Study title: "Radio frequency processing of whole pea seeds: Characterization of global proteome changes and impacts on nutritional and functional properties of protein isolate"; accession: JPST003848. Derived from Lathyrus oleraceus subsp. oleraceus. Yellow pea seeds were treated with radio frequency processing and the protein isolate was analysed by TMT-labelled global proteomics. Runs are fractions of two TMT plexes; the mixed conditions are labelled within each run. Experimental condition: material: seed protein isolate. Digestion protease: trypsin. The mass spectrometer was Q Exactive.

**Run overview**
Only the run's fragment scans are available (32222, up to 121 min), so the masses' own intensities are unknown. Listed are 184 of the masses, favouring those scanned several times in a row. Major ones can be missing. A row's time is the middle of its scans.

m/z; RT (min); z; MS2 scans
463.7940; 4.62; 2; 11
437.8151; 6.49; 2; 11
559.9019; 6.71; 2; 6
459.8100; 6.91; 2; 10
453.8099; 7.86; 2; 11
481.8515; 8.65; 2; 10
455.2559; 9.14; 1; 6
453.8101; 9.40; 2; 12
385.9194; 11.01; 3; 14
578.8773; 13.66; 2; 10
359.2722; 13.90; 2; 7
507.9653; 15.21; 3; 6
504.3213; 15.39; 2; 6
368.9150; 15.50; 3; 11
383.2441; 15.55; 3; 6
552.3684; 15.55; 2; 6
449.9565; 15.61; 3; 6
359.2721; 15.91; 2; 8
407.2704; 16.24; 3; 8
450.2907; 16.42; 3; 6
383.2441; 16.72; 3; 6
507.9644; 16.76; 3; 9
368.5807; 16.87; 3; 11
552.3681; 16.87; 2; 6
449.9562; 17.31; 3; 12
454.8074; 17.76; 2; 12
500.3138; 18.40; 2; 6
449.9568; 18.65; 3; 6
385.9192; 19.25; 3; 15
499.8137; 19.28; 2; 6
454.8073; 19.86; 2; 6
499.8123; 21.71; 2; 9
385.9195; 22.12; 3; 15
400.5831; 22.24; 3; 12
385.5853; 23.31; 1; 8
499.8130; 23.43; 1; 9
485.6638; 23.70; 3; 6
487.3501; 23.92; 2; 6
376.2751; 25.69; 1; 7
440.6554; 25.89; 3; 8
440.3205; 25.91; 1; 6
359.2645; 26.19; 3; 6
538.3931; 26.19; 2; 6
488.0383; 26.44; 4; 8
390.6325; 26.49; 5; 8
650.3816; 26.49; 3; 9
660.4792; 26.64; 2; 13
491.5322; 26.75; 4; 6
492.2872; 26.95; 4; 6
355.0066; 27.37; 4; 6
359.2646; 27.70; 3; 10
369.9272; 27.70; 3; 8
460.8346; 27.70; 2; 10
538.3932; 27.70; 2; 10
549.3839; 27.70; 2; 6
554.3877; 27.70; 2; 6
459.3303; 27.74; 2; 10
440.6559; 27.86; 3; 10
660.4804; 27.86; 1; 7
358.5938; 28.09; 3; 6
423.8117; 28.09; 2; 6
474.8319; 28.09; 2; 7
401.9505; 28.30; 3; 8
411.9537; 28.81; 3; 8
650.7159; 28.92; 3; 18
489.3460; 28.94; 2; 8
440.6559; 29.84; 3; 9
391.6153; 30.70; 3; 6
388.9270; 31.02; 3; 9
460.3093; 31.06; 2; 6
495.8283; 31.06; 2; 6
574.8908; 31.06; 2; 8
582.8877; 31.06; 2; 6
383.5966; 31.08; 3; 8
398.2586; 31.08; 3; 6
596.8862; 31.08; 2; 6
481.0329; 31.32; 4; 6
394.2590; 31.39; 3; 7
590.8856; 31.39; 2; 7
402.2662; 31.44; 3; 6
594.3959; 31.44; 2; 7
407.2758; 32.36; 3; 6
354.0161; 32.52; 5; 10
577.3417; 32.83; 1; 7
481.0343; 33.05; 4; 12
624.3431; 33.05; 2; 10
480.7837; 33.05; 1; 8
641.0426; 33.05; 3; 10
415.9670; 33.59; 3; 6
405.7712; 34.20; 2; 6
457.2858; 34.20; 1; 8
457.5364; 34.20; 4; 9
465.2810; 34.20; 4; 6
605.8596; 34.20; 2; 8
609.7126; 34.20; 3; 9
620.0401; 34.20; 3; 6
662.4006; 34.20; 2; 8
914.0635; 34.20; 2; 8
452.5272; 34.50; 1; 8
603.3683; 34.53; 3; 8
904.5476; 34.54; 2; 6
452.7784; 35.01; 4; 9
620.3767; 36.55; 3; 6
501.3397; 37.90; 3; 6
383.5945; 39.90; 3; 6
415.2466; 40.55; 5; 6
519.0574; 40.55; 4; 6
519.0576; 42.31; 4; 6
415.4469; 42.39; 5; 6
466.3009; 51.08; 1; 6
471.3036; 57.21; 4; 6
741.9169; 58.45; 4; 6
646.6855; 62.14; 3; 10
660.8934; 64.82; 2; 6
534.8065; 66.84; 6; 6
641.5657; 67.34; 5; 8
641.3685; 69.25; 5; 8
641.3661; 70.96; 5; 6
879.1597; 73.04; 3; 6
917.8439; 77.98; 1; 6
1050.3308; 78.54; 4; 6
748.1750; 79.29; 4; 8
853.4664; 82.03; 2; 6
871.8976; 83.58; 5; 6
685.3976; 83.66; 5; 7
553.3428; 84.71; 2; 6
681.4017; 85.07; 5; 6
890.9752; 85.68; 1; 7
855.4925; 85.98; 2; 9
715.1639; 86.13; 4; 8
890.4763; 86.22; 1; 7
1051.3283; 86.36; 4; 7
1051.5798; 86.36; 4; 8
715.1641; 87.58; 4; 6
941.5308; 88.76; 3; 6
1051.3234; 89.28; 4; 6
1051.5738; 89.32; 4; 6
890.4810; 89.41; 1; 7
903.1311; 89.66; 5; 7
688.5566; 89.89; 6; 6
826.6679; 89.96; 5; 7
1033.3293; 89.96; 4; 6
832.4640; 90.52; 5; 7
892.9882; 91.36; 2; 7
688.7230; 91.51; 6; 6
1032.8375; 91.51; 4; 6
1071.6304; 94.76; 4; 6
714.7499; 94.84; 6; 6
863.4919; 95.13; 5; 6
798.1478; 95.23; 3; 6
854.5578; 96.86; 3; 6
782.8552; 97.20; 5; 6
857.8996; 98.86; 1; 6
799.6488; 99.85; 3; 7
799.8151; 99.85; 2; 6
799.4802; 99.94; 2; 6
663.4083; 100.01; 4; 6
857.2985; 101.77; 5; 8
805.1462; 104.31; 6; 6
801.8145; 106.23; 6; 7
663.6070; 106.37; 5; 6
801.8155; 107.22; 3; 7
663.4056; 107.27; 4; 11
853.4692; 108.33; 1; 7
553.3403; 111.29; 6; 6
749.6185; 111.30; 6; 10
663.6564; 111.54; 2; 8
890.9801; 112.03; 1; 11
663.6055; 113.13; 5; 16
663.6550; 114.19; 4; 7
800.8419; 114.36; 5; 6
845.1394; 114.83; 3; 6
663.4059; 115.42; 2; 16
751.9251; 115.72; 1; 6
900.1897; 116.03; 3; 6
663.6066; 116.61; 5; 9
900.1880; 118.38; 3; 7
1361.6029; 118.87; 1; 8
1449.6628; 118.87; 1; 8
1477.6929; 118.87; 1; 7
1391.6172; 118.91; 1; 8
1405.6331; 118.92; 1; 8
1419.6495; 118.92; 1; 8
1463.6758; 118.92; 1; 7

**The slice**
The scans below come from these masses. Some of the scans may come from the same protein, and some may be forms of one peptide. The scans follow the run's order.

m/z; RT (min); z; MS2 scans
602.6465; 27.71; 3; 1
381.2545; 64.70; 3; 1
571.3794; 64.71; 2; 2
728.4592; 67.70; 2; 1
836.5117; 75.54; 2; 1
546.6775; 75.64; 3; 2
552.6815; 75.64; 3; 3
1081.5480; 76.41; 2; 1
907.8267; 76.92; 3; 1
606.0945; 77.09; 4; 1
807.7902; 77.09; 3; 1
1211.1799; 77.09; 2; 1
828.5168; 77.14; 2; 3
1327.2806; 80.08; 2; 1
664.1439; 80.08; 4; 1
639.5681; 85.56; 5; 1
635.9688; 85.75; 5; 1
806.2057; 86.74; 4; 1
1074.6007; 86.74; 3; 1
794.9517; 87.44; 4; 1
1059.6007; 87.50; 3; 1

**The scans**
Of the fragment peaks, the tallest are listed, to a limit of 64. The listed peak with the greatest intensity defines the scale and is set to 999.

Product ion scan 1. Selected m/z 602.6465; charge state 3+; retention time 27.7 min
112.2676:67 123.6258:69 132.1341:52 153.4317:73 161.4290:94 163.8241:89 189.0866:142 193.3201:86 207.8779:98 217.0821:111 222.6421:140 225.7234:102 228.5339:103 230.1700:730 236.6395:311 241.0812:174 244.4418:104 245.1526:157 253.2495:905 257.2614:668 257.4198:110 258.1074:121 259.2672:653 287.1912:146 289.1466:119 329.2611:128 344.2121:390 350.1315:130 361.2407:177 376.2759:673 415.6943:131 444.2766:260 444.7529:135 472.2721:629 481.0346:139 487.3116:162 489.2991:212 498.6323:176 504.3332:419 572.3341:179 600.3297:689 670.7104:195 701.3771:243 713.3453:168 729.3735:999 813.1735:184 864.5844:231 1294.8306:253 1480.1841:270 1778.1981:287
Suggested sequence: [TMT6plex]-GGQQEVESEEQK[TMT6plex]
Conf.: high
Protein: Cupin type-1 domain-containing protein (KIW84_061704, A0A9D4W4Y0)
Interpreted peaks: whole tag = 230.17 | b1 = 287.19 | b2 = 344.21 | y1 = 376.28 | a3 = 444.28 | b3 = 472.27 | y2-NH3 = 487.31 | y2 = 504.33 | a4 = 572.33 | b4 = 600.33 | a5 = 701.38 | b5 = 729.37

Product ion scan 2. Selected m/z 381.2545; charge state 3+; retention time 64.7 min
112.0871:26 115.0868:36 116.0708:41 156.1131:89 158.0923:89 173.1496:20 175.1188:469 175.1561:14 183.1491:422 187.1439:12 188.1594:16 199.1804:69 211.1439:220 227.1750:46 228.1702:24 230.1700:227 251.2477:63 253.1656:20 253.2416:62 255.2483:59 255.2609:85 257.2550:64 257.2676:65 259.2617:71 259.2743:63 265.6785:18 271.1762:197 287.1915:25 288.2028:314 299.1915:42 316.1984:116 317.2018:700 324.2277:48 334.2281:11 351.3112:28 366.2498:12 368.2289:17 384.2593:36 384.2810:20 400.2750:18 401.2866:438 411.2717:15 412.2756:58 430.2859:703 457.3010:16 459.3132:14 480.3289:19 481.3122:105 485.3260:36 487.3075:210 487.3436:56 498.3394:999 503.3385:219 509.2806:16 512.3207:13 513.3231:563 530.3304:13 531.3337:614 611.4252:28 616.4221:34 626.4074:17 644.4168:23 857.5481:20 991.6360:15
Suggested sequence: [TMT6plex]-SLTLPILR
Conf.: high
Protein: Cupin type-1 domain-containing protein (KIW84_061704, A0A9D4W4Y0)
Interpreted peaks: imm(R-NH3) = 112.09 | y1-NH3 = 158.09 | y1 = 175.12 | LP-CO internal = 183.15 | IL-CO internal = 199.18 | LP internal = 211.14 | IL internal = 227.18 | whole tag = 230.17 | y2-NH3 = 271.18 | y2 = 288.20 | b1 = 317.20 | LPI internal = 324.23 | y3-NH3 = 384.26 | y3 = 401.29 | b2-H2O = 412.28 | b2 = 430.29 | y4-H2O = 480.33 | y4-NH3 = 481.31 | y4 = 498.34 | a3 = 503.34 | b3-H2O = 513.32 | b3 = 531.33 | y5 = 611.43 | a4 = 616.42 | b4-H2O = 626.41 | b4 = 644.42

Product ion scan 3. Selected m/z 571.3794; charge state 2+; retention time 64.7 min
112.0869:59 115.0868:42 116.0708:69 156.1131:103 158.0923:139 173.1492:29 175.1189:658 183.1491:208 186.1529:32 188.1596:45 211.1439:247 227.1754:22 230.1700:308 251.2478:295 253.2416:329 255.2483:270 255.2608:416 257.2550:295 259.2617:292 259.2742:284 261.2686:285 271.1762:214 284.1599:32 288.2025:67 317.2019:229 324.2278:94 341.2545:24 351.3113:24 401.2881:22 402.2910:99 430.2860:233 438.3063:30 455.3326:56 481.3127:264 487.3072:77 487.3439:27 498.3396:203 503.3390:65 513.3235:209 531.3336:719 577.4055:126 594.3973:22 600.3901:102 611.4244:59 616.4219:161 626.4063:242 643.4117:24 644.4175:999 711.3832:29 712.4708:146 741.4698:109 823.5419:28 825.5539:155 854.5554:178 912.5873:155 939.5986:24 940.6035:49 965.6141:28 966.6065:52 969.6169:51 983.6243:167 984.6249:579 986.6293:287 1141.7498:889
Same neutral mass as scan 2, at another charge and at about the same time. Recurring here: scan 2's b2, b3, b4, y1, y2, y3, y4 and y5.
Suggested sequence: [TMT6plex]-SLTLPILR
Conf.: high
Protein: Cupin type-1 domain-containing protein (KIW84_061704, A0A9D4W4Y0)
Interpreted peaks: imm(R-NH3) = 112.09 | y1-NH3 = 158.09 | y1 = 175.12 | LP-CO internal = 183.15 | LP internal = 211.14 | IL internal = 227.18 | whole tag = 230.17 | y2-NH3 = 271.18 | y2 = 288.20 | b1 = 317.20 | LPI internal = 324.23 | y3 = 401.29 | a2 = 402.29 | b2 = 430.29 | y4-NH3 = 481.31 | y4 = 498.34 | a3 = 503.34 | b3-H2O = 513.32 | b3 = 531.33 | y5-NH3 = 594.40 | y5 = 611.42 | a4 = 616.42 | b4-H2O = 626.41 | b4 = 644.42 | y6 = 712.47 | b5 = 741.47 | y7 = 825.55 | b6 = 854.56 | prec = 1141.75

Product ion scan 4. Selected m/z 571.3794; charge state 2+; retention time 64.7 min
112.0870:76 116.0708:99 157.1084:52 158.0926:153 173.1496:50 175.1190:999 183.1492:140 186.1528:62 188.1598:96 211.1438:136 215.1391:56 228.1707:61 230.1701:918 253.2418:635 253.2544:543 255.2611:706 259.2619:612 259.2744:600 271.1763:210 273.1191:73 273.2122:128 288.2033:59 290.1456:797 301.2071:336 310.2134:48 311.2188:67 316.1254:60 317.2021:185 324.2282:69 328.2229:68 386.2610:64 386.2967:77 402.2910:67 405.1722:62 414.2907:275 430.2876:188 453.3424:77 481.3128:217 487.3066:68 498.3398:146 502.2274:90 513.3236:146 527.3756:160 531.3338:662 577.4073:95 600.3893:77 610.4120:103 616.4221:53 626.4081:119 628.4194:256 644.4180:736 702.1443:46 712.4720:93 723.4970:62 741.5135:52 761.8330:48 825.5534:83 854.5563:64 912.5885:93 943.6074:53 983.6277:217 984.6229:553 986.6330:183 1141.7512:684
Same precursor as scan 3 and at about the same time. Recurring here: that scan's b3, b4, b6, y1, y2, y4, y6 and y7.
Suggested sequence: [TMT6plex]-SLTLPILR
Conf.: high
Protein: Cupin type-1 domain-containing protein (KIW84_061704, A0A9D4W4Y0)
Interpreted peaks: imm(R-NH3) = 112.09 | y1-H2O = 157.11 | y1-NH3 = 158.09 | y1 = 175.12 | whole tag = 230.17 | y2-NH3 = 271.18 | y2 = 288.20 | LTL-H2O internal = 310.21 | b1 = 317.20 | LPI internal = 324.23 | LTL internal = 328.22 | a2 = 402.29 | b2 = 430.29 | y4-NH3 = 481.31 | y4 = 498.34 | b3-H2O = 513.32 | b3 = 531.33 | a4 = 616.42 | b4-H2O = 626.41 | b4 = 644.42 | y6 = 712.47 | y7 = 825.55 | b6 = 854.56 | prec = 1141.75

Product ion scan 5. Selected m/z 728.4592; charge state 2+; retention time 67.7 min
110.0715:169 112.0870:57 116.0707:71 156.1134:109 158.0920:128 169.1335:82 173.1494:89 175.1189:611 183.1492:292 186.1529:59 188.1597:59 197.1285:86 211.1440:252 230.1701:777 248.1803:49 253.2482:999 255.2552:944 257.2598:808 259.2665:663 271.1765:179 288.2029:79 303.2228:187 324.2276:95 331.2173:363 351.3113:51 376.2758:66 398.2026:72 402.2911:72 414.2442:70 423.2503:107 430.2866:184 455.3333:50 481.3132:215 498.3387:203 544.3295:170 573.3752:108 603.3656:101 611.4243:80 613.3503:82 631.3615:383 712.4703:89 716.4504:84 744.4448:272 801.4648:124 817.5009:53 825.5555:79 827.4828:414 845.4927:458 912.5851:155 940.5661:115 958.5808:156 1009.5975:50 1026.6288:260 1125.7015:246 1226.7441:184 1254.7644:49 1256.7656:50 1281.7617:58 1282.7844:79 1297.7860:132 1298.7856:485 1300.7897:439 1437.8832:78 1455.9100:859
Relative to scan 3, this peptide measures about 314.16 Da heavier. The peaks in common include scan 3's y1, y2, y4, y5, y6 and y7. Moved by the same mass: that scan's b1 to 631.36 (b4 here), b2 to 744.44 (b5 here), b3 to 845.49 (b6 here), b4 to 958.58 (b7 here).
Suggested sequence: [TMT6plex]-TVNSLTLPILR
Conf.: high
Protein: Cupin type-1 domain-containing protein (KIW84_061704, A0A9D4W4Y0)
Interpreted peaks: imm(R-NH3) = 112.09 | y1-NH3 = 158.09 | y1 = 175.12 | whole tag = 230.17 | y2-NH3 = 271.18 | y2 = 288.20 | a1 = 303.22 | LPI internal = 324.23 | b1 = 331.22 | a2 = 402.29 | b2 = 430.29 | y4-NH3 = 481.31 | y4 = 498.34 | b3 = 544.33 | a4 = 603.37 | y5 = 611.42 | b4-H2O = 613.35 | b4 = 631.36 | y6 = 712.47 | a5 = 716.45 | b5 = 744.44 | a6 = 817.50 | y7 = 825.56 | b6-H2O = 827.48 | b6 = 845.49 | y8 = 912.59 | b7-H2O = 940.57 | b7 = 958.58 | y9-NH3 = 1009.60 | y9 = 1026.63 | y10 = 1125.70 | prec = 1455.91

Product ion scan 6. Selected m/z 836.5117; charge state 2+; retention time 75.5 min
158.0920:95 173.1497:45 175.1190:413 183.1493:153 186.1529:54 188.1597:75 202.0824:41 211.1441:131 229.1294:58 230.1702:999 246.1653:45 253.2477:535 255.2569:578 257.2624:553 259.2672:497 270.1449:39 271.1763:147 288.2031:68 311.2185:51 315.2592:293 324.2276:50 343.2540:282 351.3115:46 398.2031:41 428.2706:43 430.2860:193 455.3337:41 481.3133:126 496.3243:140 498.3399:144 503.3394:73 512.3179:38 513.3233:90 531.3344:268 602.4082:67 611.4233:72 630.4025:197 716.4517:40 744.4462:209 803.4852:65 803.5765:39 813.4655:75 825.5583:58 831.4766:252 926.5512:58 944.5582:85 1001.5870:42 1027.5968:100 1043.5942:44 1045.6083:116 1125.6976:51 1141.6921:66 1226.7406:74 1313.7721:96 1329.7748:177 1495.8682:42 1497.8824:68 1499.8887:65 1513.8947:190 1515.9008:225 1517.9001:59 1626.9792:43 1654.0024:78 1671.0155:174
Suggested sequence: no confident match

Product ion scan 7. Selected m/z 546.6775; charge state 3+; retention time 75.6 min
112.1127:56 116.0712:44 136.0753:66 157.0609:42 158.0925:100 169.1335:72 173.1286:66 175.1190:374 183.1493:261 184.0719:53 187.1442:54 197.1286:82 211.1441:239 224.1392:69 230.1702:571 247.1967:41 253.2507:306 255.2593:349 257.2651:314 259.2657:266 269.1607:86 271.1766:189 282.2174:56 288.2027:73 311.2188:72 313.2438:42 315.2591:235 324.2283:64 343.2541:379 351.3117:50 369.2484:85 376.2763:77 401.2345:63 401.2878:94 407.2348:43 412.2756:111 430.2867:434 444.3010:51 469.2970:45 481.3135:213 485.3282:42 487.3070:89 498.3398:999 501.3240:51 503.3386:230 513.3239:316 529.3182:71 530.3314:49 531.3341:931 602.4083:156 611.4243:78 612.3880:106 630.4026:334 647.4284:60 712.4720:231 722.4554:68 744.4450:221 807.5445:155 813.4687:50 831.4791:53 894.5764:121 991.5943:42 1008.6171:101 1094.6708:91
Suggested sequence: [TMT6plex]-ISTVNS[Dehydrated]LTLPILR
Conf.: low
Next best: [TMT6plex]-ISTVNSLT[Dehydrated]LPILR, very low
Protein: Cupin type-1 domain-containing protein (KIW84_061704, A0A9D4W4Y0), if the peptide is right
Interpreted peaks, assuming the first: y1-NH3 = 158.09 | y1 = 175.12 | LP-CO internal = 183.15 | NS[Dehydrated] internal = 184.07 | LP internal = 211.14 | whole tag = 230.17 | y2-NH3 = 271.18 | y2 = 288.20 | a1 = 315.26 | LPI internal = 324.23 | b1 = 343.25 | y3 = 401.29 | b2-H2O = 412.28 | b2 = 430.29 | y4-NH3 = 481.31 | y4 = 498.34 | a3 = 503.34 | b3-H2O = 513.32 | b3 = 531.33 | a4 = 602.41 | y5 = 611.42 | b4-H2O = 612.39 | b4 = 630.40 | y6 = 712.47 | b5 = 744.45 | y7-H2O = 807.54 | b6 = 813.47 | y8 = 894.58 | y9-NH3 = 991.59 | y9 = 1008.62

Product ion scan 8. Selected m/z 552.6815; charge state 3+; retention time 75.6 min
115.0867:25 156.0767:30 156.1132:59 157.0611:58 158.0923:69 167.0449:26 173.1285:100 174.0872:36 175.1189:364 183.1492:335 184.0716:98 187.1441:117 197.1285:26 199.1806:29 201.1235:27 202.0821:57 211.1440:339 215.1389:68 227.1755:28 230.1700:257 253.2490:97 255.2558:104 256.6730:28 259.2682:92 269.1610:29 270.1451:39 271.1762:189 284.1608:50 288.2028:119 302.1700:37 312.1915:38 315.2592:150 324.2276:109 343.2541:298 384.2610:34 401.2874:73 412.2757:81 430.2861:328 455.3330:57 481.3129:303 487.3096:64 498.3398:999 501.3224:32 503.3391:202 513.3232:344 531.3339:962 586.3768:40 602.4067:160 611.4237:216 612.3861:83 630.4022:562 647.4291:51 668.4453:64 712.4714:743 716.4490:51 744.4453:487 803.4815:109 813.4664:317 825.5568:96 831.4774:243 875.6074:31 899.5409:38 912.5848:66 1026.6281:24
Against scan 5, this peptide measures about 200.12 Da heavier. Shared peaks include scan 5's y1, y2, y4, y5, y6, y7, y8 and y9. Moved by the same mass: scan 5's b1 to 531.33 (b3 here), b2 to 630.40 (b4 here), b3 to 744.45 (b5 here), b4 to 831.48 (b6 here).
Suggested sequence: [TMT6plex]-ISTVNSLTLPILR
Conf.: high
Protein: Cupin type-1 domain-containing protein (KIW84_061704, A0A9D4W4Y0)
Interpreted peaks: y1-NH3 = 158.09 | TV-CO internal = 173.13 | NS-CO internal = 174.09 | y1 = 175.12 | LP-CO internal = 183.15 | NS-H2O internal = 184.07 | LT-CO internal = 187.14 | LT-H2O internal = 197.13 | IL-CO internal = 199.18 | TV internal = 201.12 | NS internal = 202.08 | LP internal = 211.14 | LT internal = 215.14 | IL internal = 227.18 | whole tag = 230.17 | y2-NH3 = 271.18 | SLT-H2O internal = 284.16 | y2 = 288.20 | SLT internal = 302.17 | TLP internal = 312.19 | a1 = 315.26 | LPI internal = 324.23 | b1 = 343.25 | y3-NH3 = 384.26 | y3 = 401.29 | b2-H2O = 412.28 | b2 = 430.29 | y4-NH3 = 481.31 | y4 = 498.34 | a3 = 503.34 | b3-H2O = 513.32 | b3 = 531.33 | a4 = 602.41 | y5 = 611.42 | b4-H2O = 612.39 | b4 = 630.40 | y6 = 712.47 | a5 = 716.45 | b5 = 744.45 | a6 = 803.48 | b6-H2O = 813.47 | y7 = 825.56 | b6 = 831.48 | y8 = 912.58 | y9 = 1026.63

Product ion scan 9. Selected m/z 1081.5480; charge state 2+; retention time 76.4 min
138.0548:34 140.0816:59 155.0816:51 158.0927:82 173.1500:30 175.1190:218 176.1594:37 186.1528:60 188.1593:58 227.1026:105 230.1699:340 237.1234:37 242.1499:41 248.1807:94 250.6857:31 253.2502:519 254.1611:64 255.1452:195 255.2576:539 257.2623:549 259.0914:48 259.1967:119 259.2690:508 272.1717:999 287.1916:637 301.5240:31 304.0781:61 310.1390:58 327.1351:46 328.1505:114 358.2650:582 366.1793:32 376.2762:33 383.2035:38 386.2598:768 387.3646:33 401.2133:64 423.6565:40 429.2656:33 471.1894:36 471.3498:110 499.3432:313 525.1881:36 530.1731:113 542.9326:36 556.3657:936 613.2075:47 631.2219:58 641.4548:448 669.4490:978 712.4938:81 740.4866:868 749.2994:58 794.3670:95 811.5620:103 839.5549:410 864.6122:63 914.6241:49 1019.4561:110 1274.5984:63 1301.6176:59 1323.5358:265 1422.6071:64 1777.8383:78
Suggested sequence: [+229.1629]-GVLGLAVPGC[+45.9877]PETYEEPR
Conf.: fairly high
Protein: Cupin type-1 domain-containing protein (KIW84_061704, A0A9D4W4Y0)
Interpreted peaks: PG internal = 155.08 | y1-NH3 = 158.09 | y1 = 175.12 | PE internal = 227.10 | whole tag = 230.17 | GLA internal = 242.15 | y2-H2O = 254.16 | y2-NH3 = 255.15 | EE internal = 259.09 | a1 = 259.20 | y2 = 272.17 | b1 = 287.19 | PGC[+45.9877] internal = 304.08 | PET-H2O internal = 310.14 | PET internal = 328.15 | a2 = 358.27 | y3-H2O = 383.20 | b2 = 386.26 | y3 = 401.21 | a3 = 471.35 | b3 = 499.34 | PGC[+45.9877]PE internal = 530.17 | b4 = 556.37 | PGC[+45.9877]PET internal = 631.22 | a5 = 641.45 | b5 = 669.45 | a6 = 712.49 | b6 = 740.49 | PETYEE internal = 749.30 | y6 = 794.37 | a7 = 811.56 | b7 = 839.55 | y11 = 1323.54 | y12 = 1422.61

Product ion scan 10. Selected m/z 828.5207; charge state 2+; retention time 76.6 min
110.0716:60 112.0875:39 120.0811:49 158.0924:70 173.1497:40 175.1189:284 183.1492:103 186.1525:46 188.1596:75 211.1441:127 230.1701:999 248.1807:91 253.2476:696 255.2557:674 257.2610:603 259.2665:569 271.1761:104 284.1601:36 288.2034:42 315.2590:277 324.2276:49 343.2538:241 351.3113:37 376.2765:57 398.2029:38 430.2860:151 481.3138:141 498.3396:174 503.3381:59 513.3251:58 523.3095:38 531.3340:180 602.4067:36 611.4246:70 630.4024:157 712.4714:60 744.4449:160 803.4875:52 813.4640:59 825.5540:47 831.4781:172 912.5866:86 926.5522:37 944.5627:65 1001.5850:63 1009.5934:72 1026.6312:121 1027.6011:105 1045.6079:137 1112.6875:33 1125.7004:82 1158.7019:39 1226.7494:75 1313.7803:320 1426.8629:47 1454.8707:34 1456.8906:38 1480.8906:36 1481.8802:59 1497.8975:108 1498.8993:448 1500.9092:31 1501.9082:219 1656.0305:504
The same neutral mass as scan 8, at another charge. Shared peaks include scan 8's y1, y2, y4, y5, y6, y7, y8 and y9.
Suggested sequence: [TMT6plex]-ISTVNSLTLPILR
Conf.: high
Protein: Cupin type-1 domain-containing protein (KIW84_061704, A0A9D4W4Y0)
Interpreted peaks: imm(R-NH3) = 112.09 | y1-NH3 = 158.09 | y1 = 175.12 | whole tag = 230.17 | y2-NH3 = 271.18 | y2 = 288.20 | a1 = 315.26 | LPI internal = 324.23 | b1 = 343.25 | b2 = 430.29 | y4-NH3 = 481.31 | y4 = 498.34 | a3 = 503.34 | b3-H2O = 513.33 | b3 = 531.33 | a4 = 602.41 | y5 = 611.42 | b4 = 630.40 | y6 = 712.47 | b5 = 744.44 | a6 = 803.49 | b6-H2O = 813.46 | y7 = 825.55 | b6 = 831.48 | y8 = 912.59 | b7-H2O = 926.55 | b7 = 944.56 | y9 = 1026.63 | b8-H2O = 1027.60 | b8 = 1045.61 | y10 = 1125.70 | b9 = 1158.70 | y11 = 1226.75 | y12 = 1313.78 | prec = 1656.03

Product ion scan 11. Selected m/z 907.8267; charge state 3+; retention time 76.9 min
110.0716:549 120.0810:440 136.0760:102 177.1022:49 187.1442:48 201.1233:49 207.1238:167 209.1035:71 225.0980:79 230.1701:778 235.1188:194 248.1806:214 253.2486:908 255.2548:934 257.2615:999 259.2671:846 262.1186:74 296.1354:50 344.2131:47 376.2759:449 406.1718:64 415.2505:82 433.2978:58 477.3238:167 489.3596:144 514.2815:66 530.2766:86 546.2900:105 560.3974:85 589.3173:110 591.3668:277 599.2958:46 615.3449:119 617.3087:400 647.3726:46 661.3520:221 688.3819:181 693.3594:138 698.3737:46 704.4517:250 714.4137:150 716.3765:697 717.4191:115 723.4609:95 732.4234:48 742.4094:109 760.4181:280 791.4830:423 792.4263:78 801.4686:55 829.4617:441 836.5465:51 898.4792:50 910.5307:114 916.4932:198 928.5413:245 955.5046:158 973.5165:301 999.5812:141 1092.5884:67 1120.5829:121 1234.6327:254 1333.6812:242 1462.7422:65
Suggested sequence: [TMT6plex]-EGNSVLSGFNVEFLAHSLNTK[TMT6plex]
Conf.: high
Protein: Cupin type-1 domain-containing protein (KIW84_061704, A0A9D4W4Y0)
Interpreted peaks: imm(H) = 110.07 | imm(F) = 120.08 | LS internal = 201.12 | AH internal = 209.10 | HS internal = 225.10 | whole tag = 230.17 | FN internal = 262.12 | AHS internal = 296.14 | y4-NH3++ = 344.21 | y1 = 376.28 | SGFN internal = 406.17 | y2 = 477.32 | b3 = 530.28 | a4 = 589.32 | y3 = 591.37 | b4-H2O = 599.30 | b4 = 617.31 | a5 = 688.38 | b5-H2O = 698.37 | y4 = 704.45 | b5 = 716.38 | y5 = 791.48 | a6 = 801.47 | b6 = 829.46 | b7-H2O = 898.48 | y6-H2O = 910.53 | b7 = 916.49 | y6 = 928.54 | b8-H2O = 955.50 | b8 = 973.52 | y7 = 999.58 | a9 = 1092.59 | b9 = 1120.58 | b10 = 1234.63 | b12 = 1462.74

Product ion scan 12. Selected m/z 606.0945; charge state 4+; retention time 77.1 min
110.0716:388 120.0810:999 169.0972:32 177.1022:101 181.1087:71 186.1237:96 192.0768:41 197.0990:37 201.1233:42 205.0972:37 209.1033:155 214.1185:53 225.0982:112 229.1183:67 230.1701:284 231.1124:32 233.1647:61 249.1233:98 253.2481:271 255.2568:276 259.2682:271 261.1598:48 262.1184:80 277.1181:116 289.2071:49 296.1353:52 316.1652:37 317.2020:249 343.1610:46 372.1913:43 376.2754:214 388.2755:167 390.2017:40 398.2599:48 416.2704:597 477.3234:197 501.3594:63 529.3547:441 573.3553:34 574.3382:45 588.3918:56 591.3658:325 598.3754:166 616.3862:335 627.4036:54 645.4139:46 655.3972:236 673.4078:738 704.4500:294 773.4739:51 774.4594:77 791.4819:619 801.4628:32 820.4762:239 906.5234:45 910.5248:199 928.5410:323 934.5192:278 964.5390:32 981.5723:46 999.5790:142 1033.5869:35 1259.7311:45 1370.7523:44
Compared with scan 11, this peptide measures about 300.11 Da lighter. Recurring here: scan 11's y1, y2, y3, y4, y5, y6 and y7. Moved by the same mass: scan 11's b4 to 317.20 (b1 here), b5 to 416.27 (b2 here), b6 to 529.35 (b3 here), b7 to 616.39 (b4 here), b8 to 673.41 (b5 here).
Suggested sequence: [TMT6plex]-SVLSGFNVEFLAHSLNTK[TMT6plex]
Conf.: high
Protein: Cupin type-1 domain-containing protein (KIW84_061704, A0A9D4W4Y0)
Interpreted peaks: imm(H) = 110.07 | imm(F) = 120.08 | GF-CO internal = 177.10 | AH-CO internal = 181.11 | NV-CO internal = 186.12 | LS internal = 201.12 | GF internal = 205.10 | AH internal = 209.10 | NV internal = 214.12 | HS internal = 225.10 | VE internal = 229.12 | whole tag = 230.17 | FL-CO internal = 233.16 | EF-CO internal = 249.12 | FL internal = 261.16 | FN internal = 262.12 | EF internal = 277.12 | a1 = 289.21 | AHS internal = 296.14 | b1 = 317.20 | NVE internal = 343.16 | EFL-H2O internal = 372.19 | y1 = 376.28 | a2 = 388.28 | EFL internal = 390.20 | b2-H2O = 398.26 | b2 = 416.27 | y2 = 477.32 | a3 = 501.36 | b3 = 529.35 | y3-H2O = 573.36 | y3-NH3 = 574.34 | a4 = 588.39 | y3 = 591.37 | b4-H2O = 598.38 | b4 = 616.39 | a5 = 645.41 | b5-H2O = 655.40 | b5 = 673.41 | y4 = 704.45 | y5-H2O = 773.47 | y5-NH3 = 774.46 | y5 = 791.48 | b6 = 820.48 | a7 = 906.52 | y6-H2O = 910.52 | y6 = 928.54 | b7 = 934.52 | y7-H2O = 981.57 | y7 = 999.58 | b8 = 1033.59 | y9 = 1259.73 | y10-H2O = 1370.75

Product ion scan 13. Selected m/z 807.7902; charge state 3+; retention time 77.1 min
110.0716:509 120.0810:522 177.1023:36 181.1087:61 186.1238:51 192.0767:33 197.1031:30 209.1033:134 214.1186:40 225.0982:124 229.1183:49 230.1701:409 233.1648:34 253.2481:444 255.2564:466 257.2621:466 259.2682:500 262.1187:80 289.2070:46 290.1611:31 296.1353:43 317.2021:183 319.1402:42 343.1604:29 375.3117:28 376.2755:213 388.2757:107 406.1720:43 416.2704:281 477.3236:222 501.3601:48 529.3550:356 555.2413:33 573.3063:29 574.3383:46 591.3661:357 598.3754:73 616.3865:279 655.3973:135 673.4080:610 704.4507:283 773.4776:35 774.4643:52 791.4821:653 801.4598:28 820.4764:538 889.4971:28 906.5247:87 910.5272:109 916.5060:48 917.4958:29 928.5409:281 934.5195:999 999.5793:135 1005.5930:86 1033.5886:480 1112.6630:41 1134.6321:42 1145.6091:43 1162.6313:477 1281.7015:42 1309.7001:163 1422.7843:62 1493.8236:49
The same neutral mass as scan 12, in a different charge state and at about the same time. Shared peaks include scan 12's b8, y1, y2, y3, y4, y5, y6 and y7.
Suggested sequence: [TMT6plex]-SVLSGFNVEFLAHSLNTK[TMT6plex]
Conf.: high
Protein: Cupin type-1 domain-containing protein (KIW84_061704, A0A9D4W4Y0)
Interpreted peaks: imm(H) = 110.07 | imm(F) = 120.08 | AH-CO internal = 181.11 | NV-CO internal = 186.12 | HS-CO internal = 197.10 | AH internal = 209.10 | NV internal = 214.12 | HS internal = 225.10 | VE internal = 229.12 | whole tag = 230.17 | FN internal = 262.12 | a1 = 289.21 | AHS internal = 296.14 | b1 = 317.20 | GFN internal = 319.14 | NVE internal = 343.16 | y1 = 376.28 | a2 = 388.28 | SGFN internal = 406.17 | b2 = 416.27 | y2 = 477.32 | a3 = 501.36 | b3 = 529.36 | y3-NH3 = 574.34 | y3 = 591.37 | b4-H2O = 598.38 | b4 = 616.39 | b5-H2O = 655.40 | b5 = 673.41 | y4 = 704.45 | y5-H2O = 773.48 | y5 = 791.48 | b6 = 820.48 | a7 = 906.52 | y6-H2O = 910.53 | b7-H2O = 916.51 | b7-NH3 = 917.50 | y6 = 928.54 | b7 = 934.52 | y7 = 999.58 | a8 = 1005.59 | b8 = 1033.59 | y8 = 1112.66 | a9 = 1134.63 | b9-NH3 = 1145.61 | b9 = 1162.63 | a10 = 1281.70 | b10 = 1309.70 | b11 = 1422.78 | b12 = 1493.82

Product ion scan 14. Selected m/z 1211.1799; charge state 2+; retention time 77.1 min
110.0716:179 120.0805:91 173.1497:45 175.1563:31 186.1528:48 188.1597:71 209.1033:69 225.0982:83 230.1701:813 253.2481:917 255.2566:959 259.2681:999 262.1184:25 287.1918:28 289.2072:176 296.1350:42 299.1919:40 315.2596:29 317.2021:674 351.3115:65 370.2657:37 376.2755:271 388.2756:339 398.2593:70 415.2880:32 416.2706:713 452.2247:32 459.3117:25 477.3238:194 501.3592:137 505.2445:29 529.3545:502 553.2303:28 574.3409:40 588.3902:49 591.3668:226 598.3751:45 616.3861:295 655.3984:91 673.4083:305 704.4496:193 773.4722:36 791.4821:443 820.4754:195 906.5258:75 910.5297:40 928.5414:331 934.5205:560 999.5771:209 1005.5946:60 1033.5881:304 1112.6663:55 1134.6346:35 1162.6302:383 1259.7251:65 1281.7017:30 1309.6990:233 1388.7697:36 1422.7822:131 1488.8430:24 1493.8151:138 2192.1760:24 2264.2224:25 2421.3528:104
Same neutral mass as scan 13, in a different charge state and at about the same time. Recurring here: scan 13's y1, y2, y3, y4, y5, y6, y7 and y8.
Suggested sequence: [TMT6plex]-SVLSGFNVEFLAHSLNTK[TMT6plex]
Conf.: high
Protein: Cupin type-1 domain-containing protein (KIW84_061704, A0A9D4W4Y0)
Interpreted peaks: imm(H) = 110.07 | imm(F) = 120.08 | AH internal = 209.10 | HS internal = 225.10 | whole tag = 230.17 | FN internal = 262.12 | a1 = 289.21 | AHS internal = 296.14 | b1 = 317.20 | y1 = 376.28 | a2 = 388.28 | b2-H2O = 398.26 | b2 = 416.27 | HSLN internal = 452.22 | y2-H2O = 459.31 | y2 = 477.32 | a3 = 501.36 | b3 = 529.35 | y3-NH3 = 574.34 | a4 = 588.39 | y3 = 591.37 | b4-H2O = 598.38 | b4 = 616.39 | b5-H2O = 655.40 | b5 = 673.41 | y4 = 704.45 | y5-H2O = 773.47 | y5 = 791.48 | b6 = 820.48 | a7 = 906.53 | y6-H2O = 910.53 | y6 = 928.54 | b7 = 934.52 | y7 = 999.58 | a8 = 1005.59 | b8 = 1033.59 | y8 = 1112.67 | a9 = 1134.63 | b9 = 1162.63 | y9 = 1259.73 | a10 = 1281.70 | b10 = 1309.70 | y10 = 1388.77 | b11 = 1422.78 | b12 = 1493.82 | prec = 2421.35

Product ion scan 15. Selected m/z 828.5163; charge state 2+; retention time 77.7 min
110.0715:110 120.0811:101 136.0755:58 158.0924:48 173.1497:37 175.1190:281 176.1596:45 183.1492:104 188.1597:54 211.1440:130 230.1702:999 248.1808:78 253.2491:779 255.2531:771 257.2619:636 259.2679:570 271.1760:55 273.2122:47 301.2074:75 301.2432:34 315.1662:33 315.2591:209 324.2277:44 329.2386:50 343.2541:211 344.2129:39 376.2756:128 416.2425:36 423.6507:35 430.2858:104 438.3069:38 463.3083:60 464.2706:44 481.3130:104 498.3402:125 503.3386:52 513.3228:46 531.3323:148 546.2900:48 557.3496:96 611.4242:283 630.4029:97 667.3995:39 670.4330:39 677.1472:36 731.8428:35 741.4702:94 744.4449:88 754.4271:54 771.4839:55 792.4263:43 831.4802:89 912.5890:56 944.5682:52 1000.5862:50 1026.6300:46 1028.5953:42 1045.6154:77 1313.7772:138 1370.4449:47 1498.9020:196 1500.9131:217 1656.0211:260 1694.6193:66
The same neutral mass as scan 8, at another charge, but 2 min later. Recurring here: scan 8's b4, b5, b6, y1, y4, y5, y8 and y9.
Suggested sequence: [TMT6plex]-ISTVNSLTLPILR
Conf.: high
Protein: Cupin type-1 domain-containing protein (KIW84_061704, A0A9D4W4Y0)
Interpreted peaks: y1-NH3 = 158.09 | y1 = 175.12 | whole tag = 230.17 | y2-NH3 = 271.18 | TVN internal = 315.17 | a1 = 315.26 | LPI internal = 324.23 | b1 = 343.25 | b2 = 430.29 | y4-NH3 = 481.31 | y4 = 498.34 | a3 = 503.34 | b3-H2O = 513.32 | b3 = 531.33 | y5 = 611.42 | b4 = 630.40 | b5 = 744.44 | b6 = 831.48 | y8 = 912.59 | b7 = 944.57 | y9 = 1026.63 | b8 = 1045.62 | y12 = 1313.78 | prec = 1656.02

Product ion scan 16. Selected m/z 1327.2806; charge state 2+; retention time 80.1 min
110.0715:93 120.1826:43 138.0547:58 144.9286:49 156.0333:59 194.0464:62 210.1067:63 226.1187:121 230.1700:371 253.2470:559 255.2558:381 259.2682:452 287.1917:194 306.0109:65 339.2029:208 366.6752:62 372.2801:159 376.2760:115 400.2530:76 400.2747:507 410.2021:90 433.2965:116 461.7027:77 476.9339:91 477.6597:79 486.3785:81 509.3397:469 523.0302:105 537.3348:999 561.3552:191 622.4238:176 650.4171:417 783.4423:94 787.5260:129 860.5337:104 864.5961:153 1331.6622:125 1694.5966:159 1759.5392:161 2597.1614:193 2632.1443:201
Suggested sequence: [TMT6plex]-GLHLPSYSPSPQLIFIIQGK[TMT6plex]
Conf.: fairly high
Protein: Cupin type-1 domain-containing protein (KIW84_061704, A0A9D4W4Y0)
Interpreted peaks: imm(H) = 110.07 | PQ internal = 226.12 | whole tag = 230.17 | b1 = 287.19 | PQL internal = 339.20 | a2 = 372.28 | y1 = 376.28 | b2 = 400.27 | PSPQ internal = 410.20 | y2 = 433.30 | a3 = 509.34 | b3 = 537.33 | y3 = 561.36 | a4 = 622.42 | b4 = 650.42 | y5 = 787.53

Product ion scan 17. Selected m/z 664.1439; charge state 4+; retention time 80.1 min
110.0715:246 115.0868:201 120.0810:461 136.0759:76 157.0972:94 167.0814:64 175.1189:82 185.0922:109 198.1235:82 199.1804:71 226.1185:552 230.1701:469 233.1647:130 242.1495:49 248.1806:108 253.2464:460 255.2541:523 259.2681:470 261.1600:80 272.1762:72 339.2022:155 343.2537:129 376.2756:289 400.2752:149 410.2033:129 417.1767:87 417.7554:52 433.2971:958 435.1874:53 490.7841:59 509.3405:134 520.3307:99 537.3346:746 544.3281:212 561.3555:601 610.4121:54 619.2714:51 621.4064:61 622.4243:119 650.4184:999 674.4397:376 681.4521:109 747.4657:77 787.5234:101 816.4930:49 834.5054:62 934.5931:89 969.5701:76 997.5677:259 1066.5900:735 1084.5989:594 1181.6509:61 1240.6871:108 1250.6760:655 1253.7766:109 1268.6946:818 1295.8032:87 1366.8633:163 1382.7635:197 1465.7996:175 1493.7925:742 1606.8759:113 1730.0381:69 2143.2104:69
Same neutral mass as scan 16, in a different charge state and at about the same time. The peaks in common include scan 16's b2, b3, b4, y1, y2, y3 and y5.
Suggested sequence: [TMT6plex]-GLHLPSYSPSPQLIFIIQGK[TMT6plex]
Conf.: high
Protein: Cupin type-1 domain-containing protein (KIW84_061704, A0A9D4W4Y0)
Interpreted peaks: imm(H) = 110.07 | imm(F) = 120.08 | imm(Y) = 136.08 | PS-CO internal = 157.10 | PS-H2O internal = 167.08 | PS internal = 185.09 | PQ-CO internal = 198.12 | PQ internal = 226.12 | whole tag = 230.17 | IF-CO internal = 233.16 | QL internal = 242.15 | IF internal = 261.16 | PQL internal = 339.20 | y1 = 376.28 | b2 = 400.28 | PSPQ internal = 410.20 | b6++ = 417.76 | y2 = 433.30 | PSYS internal = 435.19 | a3 = 509.34 | b3 = 537.33 | y3-NH3 = 544.33 | y3 = 561.36 | PSYSPS internal = 619.27 | a4 = 622.42 | b4 = 650.42 | y4 = 674.44 | b5 = 747.47 | y5 = 787.52 | b6-H2O = 816.49 | b6 = 834.51 | y6 = 934.59 | a7 = 969.57 | b7 = 997.57 | b8-H2O = 1066.59 | b8 = 1084.60 | b9 = 1181.65 | a10 = 1240.69 | b10-H2O = 1250.68 | b10 = 1268.69 | a12 = 1465.80 | b12 = 1493.79 | b13 = 1606.88

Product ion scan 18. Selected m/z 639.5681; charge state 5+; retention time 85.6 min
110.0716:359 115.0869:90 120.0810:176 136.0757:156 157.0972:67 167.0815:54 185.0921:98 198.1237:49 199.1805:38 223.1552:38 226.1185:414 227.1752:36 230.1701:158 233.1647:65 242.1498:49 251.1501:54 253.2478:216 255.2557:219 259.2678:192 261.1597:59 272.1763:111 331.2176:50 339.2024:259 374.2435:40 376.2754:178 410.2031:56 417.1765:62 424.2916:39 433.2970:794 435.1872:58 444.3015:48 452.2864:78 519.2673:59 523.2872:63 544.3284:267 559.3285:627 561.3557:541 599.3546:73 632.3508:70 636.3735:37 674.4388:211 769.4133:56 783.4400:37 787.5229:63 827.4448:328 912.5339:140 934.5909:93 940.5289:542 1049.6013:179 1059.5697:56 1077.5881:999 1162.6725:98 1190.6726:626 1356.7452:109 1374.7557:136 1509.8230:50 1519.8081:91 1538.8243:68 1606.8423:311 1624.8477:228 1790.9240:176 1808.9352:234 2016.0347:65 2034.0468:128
Relative to scan 16, this peptide measures about 540.26 Da heavier. The peaks in common include scan 16's y1, y2, y3 and y5. Moved by the same mass: that scan's b1 to 827.44 (b6 here), b2 to 940.53 (b7 here), b3 to 1077.59 (b8 here), b4 to 1190.67 (b9 here).
Suggested sequence: [TMT6plex]-TIDPNGLHLPSYSPSPQLIFIIQGK[TMT6plex]
Conf.: high
Protein: Cupin type-1 domain-containing protein (KIW84_061704, A0A9D4W4Y0)
Interpreted peaks: imm(H) = 110.07 | imm(F) = 120.08 | imm(Y) = 136.08 | PS-CO internal = 157.10 | PS-H2O internal = 167.08 | PS internal = 185.09 | PQ-CO internal = 198.12 | LI-CO internal = 199.18 | LH-CO internal = 223.16 | PQ internal = 226.12 | LI internal = 227.18 | whole tag = 230.17 | IF-CO internal = 233.16 | QL internal = 242.15 | LH internal = 251.15 | IF internal = 261.16 | b1 = 331.22 | PQL internal = 339.20 | LIF internal = 374.24 | y1 = 376.28 | PSPQ internal = 410.20 | y2 = 433.30 | PSYS internal = 435.19 | b2 = 444.30 | PQLI internal = 452.29 | PNGLH internal = 519.27 | PSPQL internal = 523.29 | y3-NH3 = 544.33 | b3 = 559.33 | y3 = 561.36 | PQLIF internal = 599.35 | PNGLHL internal = 632.35 | PSPQLI internal = 636.37 | y4 = 674.44 | b12++ = 769.41 | y5 = 787.52 | b6 = 827.44 | a7 = 912.53 | y6 = 934.59 | b7 = 940.53 | b8-H2O = 1059.57 | b8 = 1077.59 | a9 = 1162.67 | b9 = 1190.67 | b11-H2O = 1356.75 | b11 = 1374.76 | b12-H2O = 1519.81 | b13-H2O = 1606.84 | b13 = 1624.85 | b15-H2O = 1790.92 | b15 = 1808.94 | b17-H2O = 2016.03 | b17 = 2034.05

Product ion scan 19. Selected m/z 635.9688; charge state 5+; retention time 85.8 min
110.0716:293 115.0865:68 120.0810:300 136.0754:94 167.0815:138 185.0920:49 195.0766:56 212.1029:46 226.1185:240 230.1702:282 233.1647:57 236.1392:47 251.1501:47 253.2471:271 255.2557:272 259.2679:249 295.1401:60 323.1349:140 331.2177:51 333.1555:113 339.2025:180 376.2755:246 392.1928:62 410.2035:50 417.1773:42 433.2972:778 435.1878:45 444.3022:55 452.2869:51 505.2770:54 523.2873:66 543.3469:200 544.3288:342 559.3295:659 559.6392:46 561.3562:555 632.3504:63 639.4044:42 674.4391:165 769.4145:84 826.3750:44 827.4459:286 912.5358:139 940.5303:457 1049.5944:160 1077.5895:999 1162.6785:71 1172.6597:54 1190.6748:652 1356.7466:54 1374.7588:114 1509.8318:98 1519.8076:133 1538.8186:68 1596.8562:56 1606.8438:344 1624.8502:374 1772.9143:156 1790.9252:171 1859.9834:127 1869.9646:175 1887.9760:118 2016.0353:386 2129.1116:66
Compared with scan 18, the neutral mass is about 18.00 Da lighter. Shared peaks include that scan's b9, b11, b12++, b13, y1, y2, y3 and y4. Moved by the same mass: scan 18's b15 to 1790.93, b17 to 2016.04.
Suggested sequence: [TMT6plex]-TIDPNGLHLPSYSPS[Dehydrated]PQLIFIIQGK[TMT6plex]
Conf.: medium
Next best: [TMT6plex]-TIDPNGLHLPSYS[Dehydrated]PSPQLIFIIQGK[TMT6plex], very low
Protein: Cupin type-1 domain-containing protein (KIW84_061704, A0A9D4W4Y0)
Interpreted peaks, assuming the first: imm(H) = 110.07 | imm(F) = 120.08 | imm(Y) = 136.08 | PS[Dehydrated] internal = 167.08 | PS internal = 185.09 | PN internal = 212.10 | PQ internal = 226.12 | whole tag = 230.17 | LH internal = 251.15 | S[Dehydrated]PQ internal = 295.14 | b1 = 331.22 | PQL internal = 339.20 | y1 = 376.28 | PS[Dehydrated]PQ internal = 392.19 | YSPS[Dehydrated] internal = 417.18 | y2 = 433.30 | PSYS internal = 435.19 | b2 = 444.30 | PQLI internal = 452.29 | PS[Dehydrated]PQL internal = 505.28 | y3-H2O = 543.35 | y3-NH3 = 544.33 | b3 = 559.33 | y3 = 561.36 | PNGLHL internal = 632.35 | y4 = 674.44 | b12++ = 769.41 | b6 = 827.45 | a7 = 912.54 | b7 = 940.53 | a8 = 1049.59 | b8 = 1077.59 | a9 = 1162.68 | b9-H2O = 1172.66 | b9 = 1190.67 | b11-H2O = 1356.75 | b11 = 1374.76 | b12-H2O = 1519.81 | a13 = 1596.86 | b13-H2O = 1606.84 | b13 = 1624.85 | b15-H2O = 1772.91 | b15 = 1790.93 | a16 = 1859.98 | b16-H2O = 1869.96 | b16 = 1887.98 | b17 = 2016.04 | b18 = 2129.11

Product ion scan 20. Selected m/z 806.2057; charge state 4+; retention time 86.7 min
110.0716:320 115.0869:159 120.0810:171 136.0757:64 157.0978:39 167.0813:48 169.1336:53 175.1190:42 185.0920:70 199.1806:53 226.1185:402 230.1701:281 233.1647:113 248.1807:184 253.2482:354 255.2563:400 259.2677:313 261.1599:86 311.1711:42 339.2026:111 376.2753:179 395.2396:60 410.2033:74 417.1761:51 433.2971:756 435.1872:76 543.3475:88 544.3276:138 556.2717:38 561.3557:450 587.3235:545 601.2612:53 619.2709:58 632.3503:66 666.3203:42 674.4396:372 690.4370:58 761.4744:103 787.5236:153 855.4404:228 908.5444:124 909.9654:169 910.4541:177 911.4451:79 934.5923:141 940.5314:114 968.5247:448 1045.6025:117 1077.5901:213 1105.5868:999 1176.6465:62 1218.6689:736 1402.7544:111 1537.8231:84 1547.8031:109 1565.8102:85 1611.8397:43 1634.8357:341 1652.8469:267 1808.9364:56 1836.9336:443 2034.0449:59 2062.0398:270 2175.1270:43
Relative to scan 18, this peptide measures about 27.99 Da heavier. Shared peaks include scan 18's y1, y2, y3, y4, y5 and y6. Moved by the same mass: scan 18's b3 to 587.32, b6 to 855.44, b7 to 968.52, b8 to 1105.59, b9 to 1218.67.
Suggested sequence: [TMT6plex]-T[Formyl]IDPNGLHLPSYSPSPQLIFIIQGK[TMT6plex]
Conf.: fairly high
Protein: Cupin type-1 domain-containing protein (KIW84_061704, A0A9D4W4Y0)
Interpreted peaks: imm(H) = 110.07 | imm(F) = 120.08 | imm(Y) = 136.08 | PS-CO internal = 157.10 | PS-H2O internal = 167.08 | PS internal = 185.09 | PQ internal = 226.12 | whole tag = 230.17 | IF-CO internal = 233.16 | IF internal = 261.16 | PQL internal = 339.20 | y1 = 376.28 | PSPQ internal = 410.20 | y2 = 433.30 | PSYS internal = 435.19 | y3-H2O = 543.35 | y3-NH3 = 544.33 | y3 = 561.36 | b3 = 587.32 | PSYSPS internal = 619.27 | PNGLHL internal = 632.35 | y4 = 674.44 | y5 = 787.52 | b6 = 855.44 | b15-H2O++ = 909.97 | b15-NH3++ = 910.45 | y6 = 934.59 | a7 = 940.53 | b7 = 968.52 | a8 = 1077.59 | b8 = 1105.59 | b9 = 1218.67 | b11 = 1402.75 | a12 = 1537.82 | b12-H2O = 1547.80 | b12 = 1565.81 | b13-H2O = 1634.84 | b13 = 1652.85 | a15 = 1808.94 | b15 = 1836.93 | a17 = 2034.04 | b17 = 2062.04 | b18 = 2175.13

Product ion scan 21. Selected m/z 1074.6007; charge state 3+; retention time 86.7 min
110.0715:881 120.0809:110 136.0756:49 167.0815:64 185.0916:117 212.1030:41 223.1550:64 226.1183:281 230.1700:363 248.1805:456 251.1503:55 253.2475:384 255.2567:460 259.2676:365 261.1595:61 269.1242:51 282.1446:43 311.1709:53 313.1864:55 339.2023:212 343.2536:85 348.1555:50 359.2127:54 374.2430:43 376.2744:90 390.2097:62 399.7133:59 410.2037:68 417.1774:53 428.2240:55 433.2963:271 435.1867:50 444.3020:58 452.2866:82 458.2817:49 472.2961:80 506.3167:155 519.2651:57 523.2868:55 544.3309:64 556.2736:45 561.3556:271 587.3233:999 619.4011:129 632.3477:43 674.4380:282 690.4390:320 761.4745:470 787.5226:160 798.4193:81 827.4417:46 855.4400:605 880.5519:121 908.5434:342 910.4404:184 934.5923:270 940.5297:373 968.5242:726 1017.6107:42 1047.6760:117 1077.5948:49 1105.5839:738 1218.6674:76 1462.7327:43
The same neutral mass as scan 20, at another charge and at about the same time. Shared peaks include that scan's b8, b9, y1, y2, y3, y4, y5 and y6.
Suggested sequence: [TMT6plex]-T[Formyl]IDPNGLHLPSYSPSPQLIFIIQGK[TMT6plex]
Conf.: fairly high
Protein: Cupin type-1 domain-containing protein (KIW84_061704, A0A9D4W4Y0)
Interpreted peaks: imm(H) = 110.07 | imm(F) = 120.08 | imm(Y) = 136.08 | PS-H2O internal = 167.08 | PS internal = 185.09 | PN internal = 212.10 | LH-CO internal = 223.16 | PQ internal = 226.12 | whole tag = 230.17 | LH internal = 251.15 | IF internal = 261.16 | PNG internal = 269.12 | PSP internal = 282.14 | PQL internal = 339.20 | PSY internal = 348.16 | b1 = 359.21 | LIF internal = 374.24 | y1 = 376.27 | PSPQ internal = 410.20 | y2 = 433.30 | PSYS internal = 435.19 | a2 = 444.30 | PQLI internal = 452.29 | b2 = 472.30 | PNGLH internal = 519.27 | PSPQL internal = 523.29 | y3-NH3 = 544.33 | y3 = 561.36 | b3 = 587.32 | PNGLHL internal = 632.35 | y4 = 674.44 | y5 = 787.52 | b5 = 798.42 | a6 = 827.44 | b6 = 855.44 | y6 = 934.59 | a7 = 940.53 | b7 = 968.52 | y7 = 1047.68 | a8 = 1077.59 | b8 = 1105.58 | b9 = 1218.67

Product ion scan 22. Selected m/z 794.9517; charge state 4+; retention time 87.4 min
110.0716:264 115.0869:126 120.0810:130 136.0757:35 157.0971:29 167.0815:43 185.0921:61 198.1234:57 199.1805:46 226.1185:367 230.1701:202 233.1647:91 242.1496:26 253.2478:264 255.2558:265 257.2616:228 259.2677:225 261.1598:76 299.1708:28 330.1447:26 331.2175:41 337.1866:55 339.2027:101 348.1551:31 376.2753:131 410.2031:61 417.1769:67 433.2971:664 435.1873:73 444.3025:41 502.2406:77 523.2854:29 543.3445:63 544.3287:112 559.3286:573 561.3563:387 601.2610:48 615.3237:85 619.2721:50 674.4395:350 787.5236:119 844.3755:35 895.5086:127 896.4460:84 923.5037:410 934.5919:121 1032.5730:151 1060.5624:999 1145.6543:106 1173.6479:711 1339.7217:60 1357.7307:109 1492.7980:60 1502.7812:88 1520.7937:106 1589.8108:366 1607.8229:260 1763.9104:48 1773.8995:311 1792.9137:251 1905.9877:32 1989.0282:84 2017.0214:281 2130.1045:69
Relative to scan 18, the neutral mass is about 17.03 Da lighter. Recurring here: that scan's b2, b3, y1, y2, y3, y4, y5 and y6. Shifted by that mass: that scan's b7 to 923.50, b8 to 1060.56, b9 to 1173.65, b11 to 1357.73, b13 to 1607.82.
Suggested sequence: [TMT6plex]-TIDPN[Ammonia-loss]GLHLPSYSPSPQLIFIIQGK[TMT6plex]
Conf.: medium
Protein: Cupin type-1 domain-containing protein (KIW84_061704, A0A9D4W4Y0), if the peptide is right
Interpreted peaks: imm(H) = 110.07 | imm(F) = 120.08 | imm(Y) = 136.08 | PS-CO internal = 157.10 | PS-H2O internal = 167.08 | PS internal = 185.09 | PQ-CO internal = 198.12 | PQ internal = 226.12 | whole tag = 230.17 | IF-CO internal = 233.16 | QL internal = 242.15 | IF internal = 261.16 | IQG internal = 299.17 | PSY-H2O internal = 330.14 | b1 = 331.22 | PQL internal = 339.20 | PSY internal = 348.16 | y1 = 376.28 | PSPQ internal = 410.20 | y2 = 433.30 | PSYS internal = 435.19 | b2 = 444.30 | PN[Ammonia-loss]GLH internal = 502.24 | PSPQL internal = 523.29 | y3-H2O = 543.34 | y3-NH3 = 544.33 | b3 = 559.33 | y3 = 561.36 | PN[Ammonia-loss]GLHL internal = 615.32 | PSYSPS internal = 619.27 | y4 = 674.44 | y5 = 787.52 | a7 = 895.51 | b7 = 923.50 | y6 = 934.59 | a8 = 1032.57 | b8 = 1060.56 | a9 = 1145.65 | b9 = 1173.65 | b11-H2O = 1339.72 | b11 = 1357.73 | a12 = 1492.80 | b12-H2O = 1502.78 | b12 = 1520.79 | b13-H2O = 1589.81 | b13 = 1607.82 | b15-H2O = 1773.90 | a17 = 1989.03 | b17 = 2017.02 | b18 = 2130.10

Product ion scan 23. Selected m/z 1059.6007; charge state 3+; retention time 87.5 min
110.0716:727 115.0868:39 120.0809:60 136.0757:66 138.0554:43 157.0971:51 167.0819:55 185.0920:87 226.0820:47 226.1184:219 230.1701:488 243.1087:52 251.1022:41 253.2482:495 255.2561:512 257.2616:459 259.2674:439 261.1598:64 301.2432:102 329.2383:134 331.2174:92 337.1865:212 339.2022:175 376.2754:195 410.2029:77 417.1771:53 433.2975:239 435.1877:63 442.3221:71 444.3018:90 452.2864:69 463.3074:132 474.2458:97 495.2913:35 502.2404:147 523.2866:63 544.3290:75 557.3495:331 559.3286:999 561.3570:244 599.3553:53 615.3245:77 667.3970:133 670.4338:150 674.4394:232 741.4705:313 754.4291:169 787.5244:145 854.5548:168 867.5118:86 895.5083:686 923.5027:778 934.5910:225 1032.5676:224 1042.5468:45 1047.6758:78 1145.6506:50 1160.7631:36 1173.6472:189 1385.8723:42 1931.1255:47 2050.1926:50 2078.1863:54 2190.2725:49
Compared with scan 18, the neutral mass is about 17.02 Da lighter. Shared peaks include that scan's b2, b3, y1, y2, y3, y4, y5 and y6. Shifted by that mass: scan 18's b7 to 923.50, b9 to 1173.65.
Suggested sequence: [TMT6plex]-TIDPN[Ammonia-loss]GLHLPSYSPSPQLIFIIQGK[TMT6plex]
Conf.: medium
Protein: Cupin type-1 domain-containing protein (KIW84_061704, A0A9D4W4Y0), if the peptide is right
Interpreted peaks: imm(H) = 110.07 | imm(F) = 120.08 | imm(Y) = 136.08 | whole tag = 230.17 | b1 = 331.22 | PQL internal = 339.20 | y1 = 376.28 | PSPQ internal = 410.20 | y2 = 433.30 | PSYS internal = 435.19 | b2 = 444.30 | PQLI internal = 452.29 | PN[Ammonia-loss]GLH internal = 502.24 | PSPQL internal = 523.29 | y3-NH3 = 544.33 | b3 = 559.33 | y3 = 561.36 | PQLIF internal = 599.36 | PN[Ammonia-loss]GLHL internal = 615.32 | y4 = 674.44 | y5 = 787.52 | a7 = 895.51 | b7 = 923.50 | y6 = 934.59 | b8-H2O = 1042.55 | y7 = 1047.68 | a9 = 1145.65 | y8 = 1160.76 | b9 = 1173.65 | y10 = 1385.87

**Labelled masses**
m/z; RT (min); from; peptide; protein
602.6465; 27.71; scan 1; [TMT6plex]-GGQQEVESEEQK[TMT6plex]; Cupin type-1 domain-containing protein (A0A9D4W4Y0)
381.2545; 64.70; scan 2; [TMT6plex]-SLTLPILR; Cupin type-1 domain-containing protein (A0A9D4W4Y0)
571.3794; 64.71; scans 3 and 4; [TMT6plex]-SLTLPILR; Cupin type-1 domain-containing protein (A0A9D4W4Y0)
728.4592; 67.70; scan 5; [TMT6plex]-TVNSLTLPILR; Cupin type-1 domain-containing protein (A0A9D4W4Y0)
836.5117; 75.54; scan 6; unassigned; -
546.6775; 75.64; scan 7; [TMT6plex]-ISTVNS[Dehydrated]LTLPILR (only a guess); Cupin type-1 domain-containing protein (A0A9D4W4Y0), if the peptide is right
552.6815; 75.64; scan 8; [TMT6plex]-ISTVNSLTLPILR; Cupin type-1 domain-containing protein (A0A9D4W4Y0)
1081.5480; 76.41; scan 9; [+229.1629]-GVLGLAVPGC[+45.9877]PETYEEPR; Cupin type-1 domain-containing protein (A0A9D4W4Y0)
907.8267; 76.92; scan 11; [TMT6plex]-EGNSVLSGFNVEFLAHSLNTK[TMT6plex]; Cupin type-1 domain-containing protein (A0A9D4W4Y0)
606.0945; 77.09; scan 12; [TMT6plex]-SVLSGFNVEFLAHSLNTK[TMT6plex]; Cupin type-1 domain-containing protein (A0A9D4W4Y0)
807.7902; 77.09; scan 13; [TMT6plex]-SVLSGFNVEFLAHSLNTK[TMT6plex]; Cupin type-1 domain-containing protein (A0A9D4W4Y0)
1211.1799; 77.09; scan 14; [TMT6plex]-SVLSGFNVEFLAHSLNTK[TMT6plex]; Cupin type-1 domain-containing protein (A0A9D4W4Y0)
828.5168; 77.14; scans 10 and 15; [TMT6plex]-ISTVNSLTLPILR; Cupin type-1 domain-containing protein (A0A9D4W4Y0)
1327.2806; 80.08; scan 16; [TMT6plex]-GLHLPSYSPSPQLIFIIQGK[TMT6plex]; Cupin type-1 domain-containing protein (A0A9D4W4Y0)
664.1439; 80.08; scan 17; [TMT6plex]-GLHLPSYSPSPQLIFIIQGK[TMT6plex]; Cupin type-1 domain-containing protein (A0A9D4W4Y0)
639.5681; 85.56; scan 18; [TMT6plex]-TIDPNGLHLPSYSPSPQLIFIIQGK[TMT6plex]; Cupin type-1 domain-containing protein (A0A9D4W4Y0)
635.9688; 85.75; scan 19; [TMT6plex]-TIDPNGLHLPSYSPS[Dehydrated]PQLIFIIQGK[TMT6plex] (site uncertain); Cupin type-1 domain-containing protein (A0A9D4W4Y0)
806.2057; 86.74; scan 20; [TMT6plex]-T[Formyl]IDPNGLHLPSYSPSPQLIFIIQGK[TMT6plex]; Cupin type-1 domain-containing protein (A0A9D4W4Y0)
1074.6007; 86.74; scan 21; [TMT6plex]-T[Formyl]IDPNGLHLPSYSPSPQLIFIIQGK[TMT6plex]; Cupin type-1 domain-containing protein (A0A9D4W4Y0)
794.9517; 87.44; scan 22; [TMT6plex]-TIDPN[Ammonia-loss]GLHLPSYSPSPQLIFIIQGK[TMT6plex] (uncertain); Cupin type-1 domain-containing protein (A0A9D4W4Y0), if the peptide is right
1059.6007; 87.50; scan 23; [TMT6plex]-TIDPN[Ammonia-loss]GLHLPSYSPSPQLIFIIQGK[TMT6plex] (uncertain); Cupin type-1 domain-containing protein (A0A9D4W4Y0), if the peptide is right

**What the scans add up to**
- Scans 1, 2, 3, 4, 5, 8, 9, 10, 11, 12, 13, 14, 15, 16, 17, 18, 19, 20 and 21: 9 peptides of Cupin type-1 domain-containing protein (KIW84_061704, A0A9D4W4Y0). These scans cover residues 80-122, 220-252 and 426-438 of its 572 residues. Scans 7, 22 and 23 may belong here too.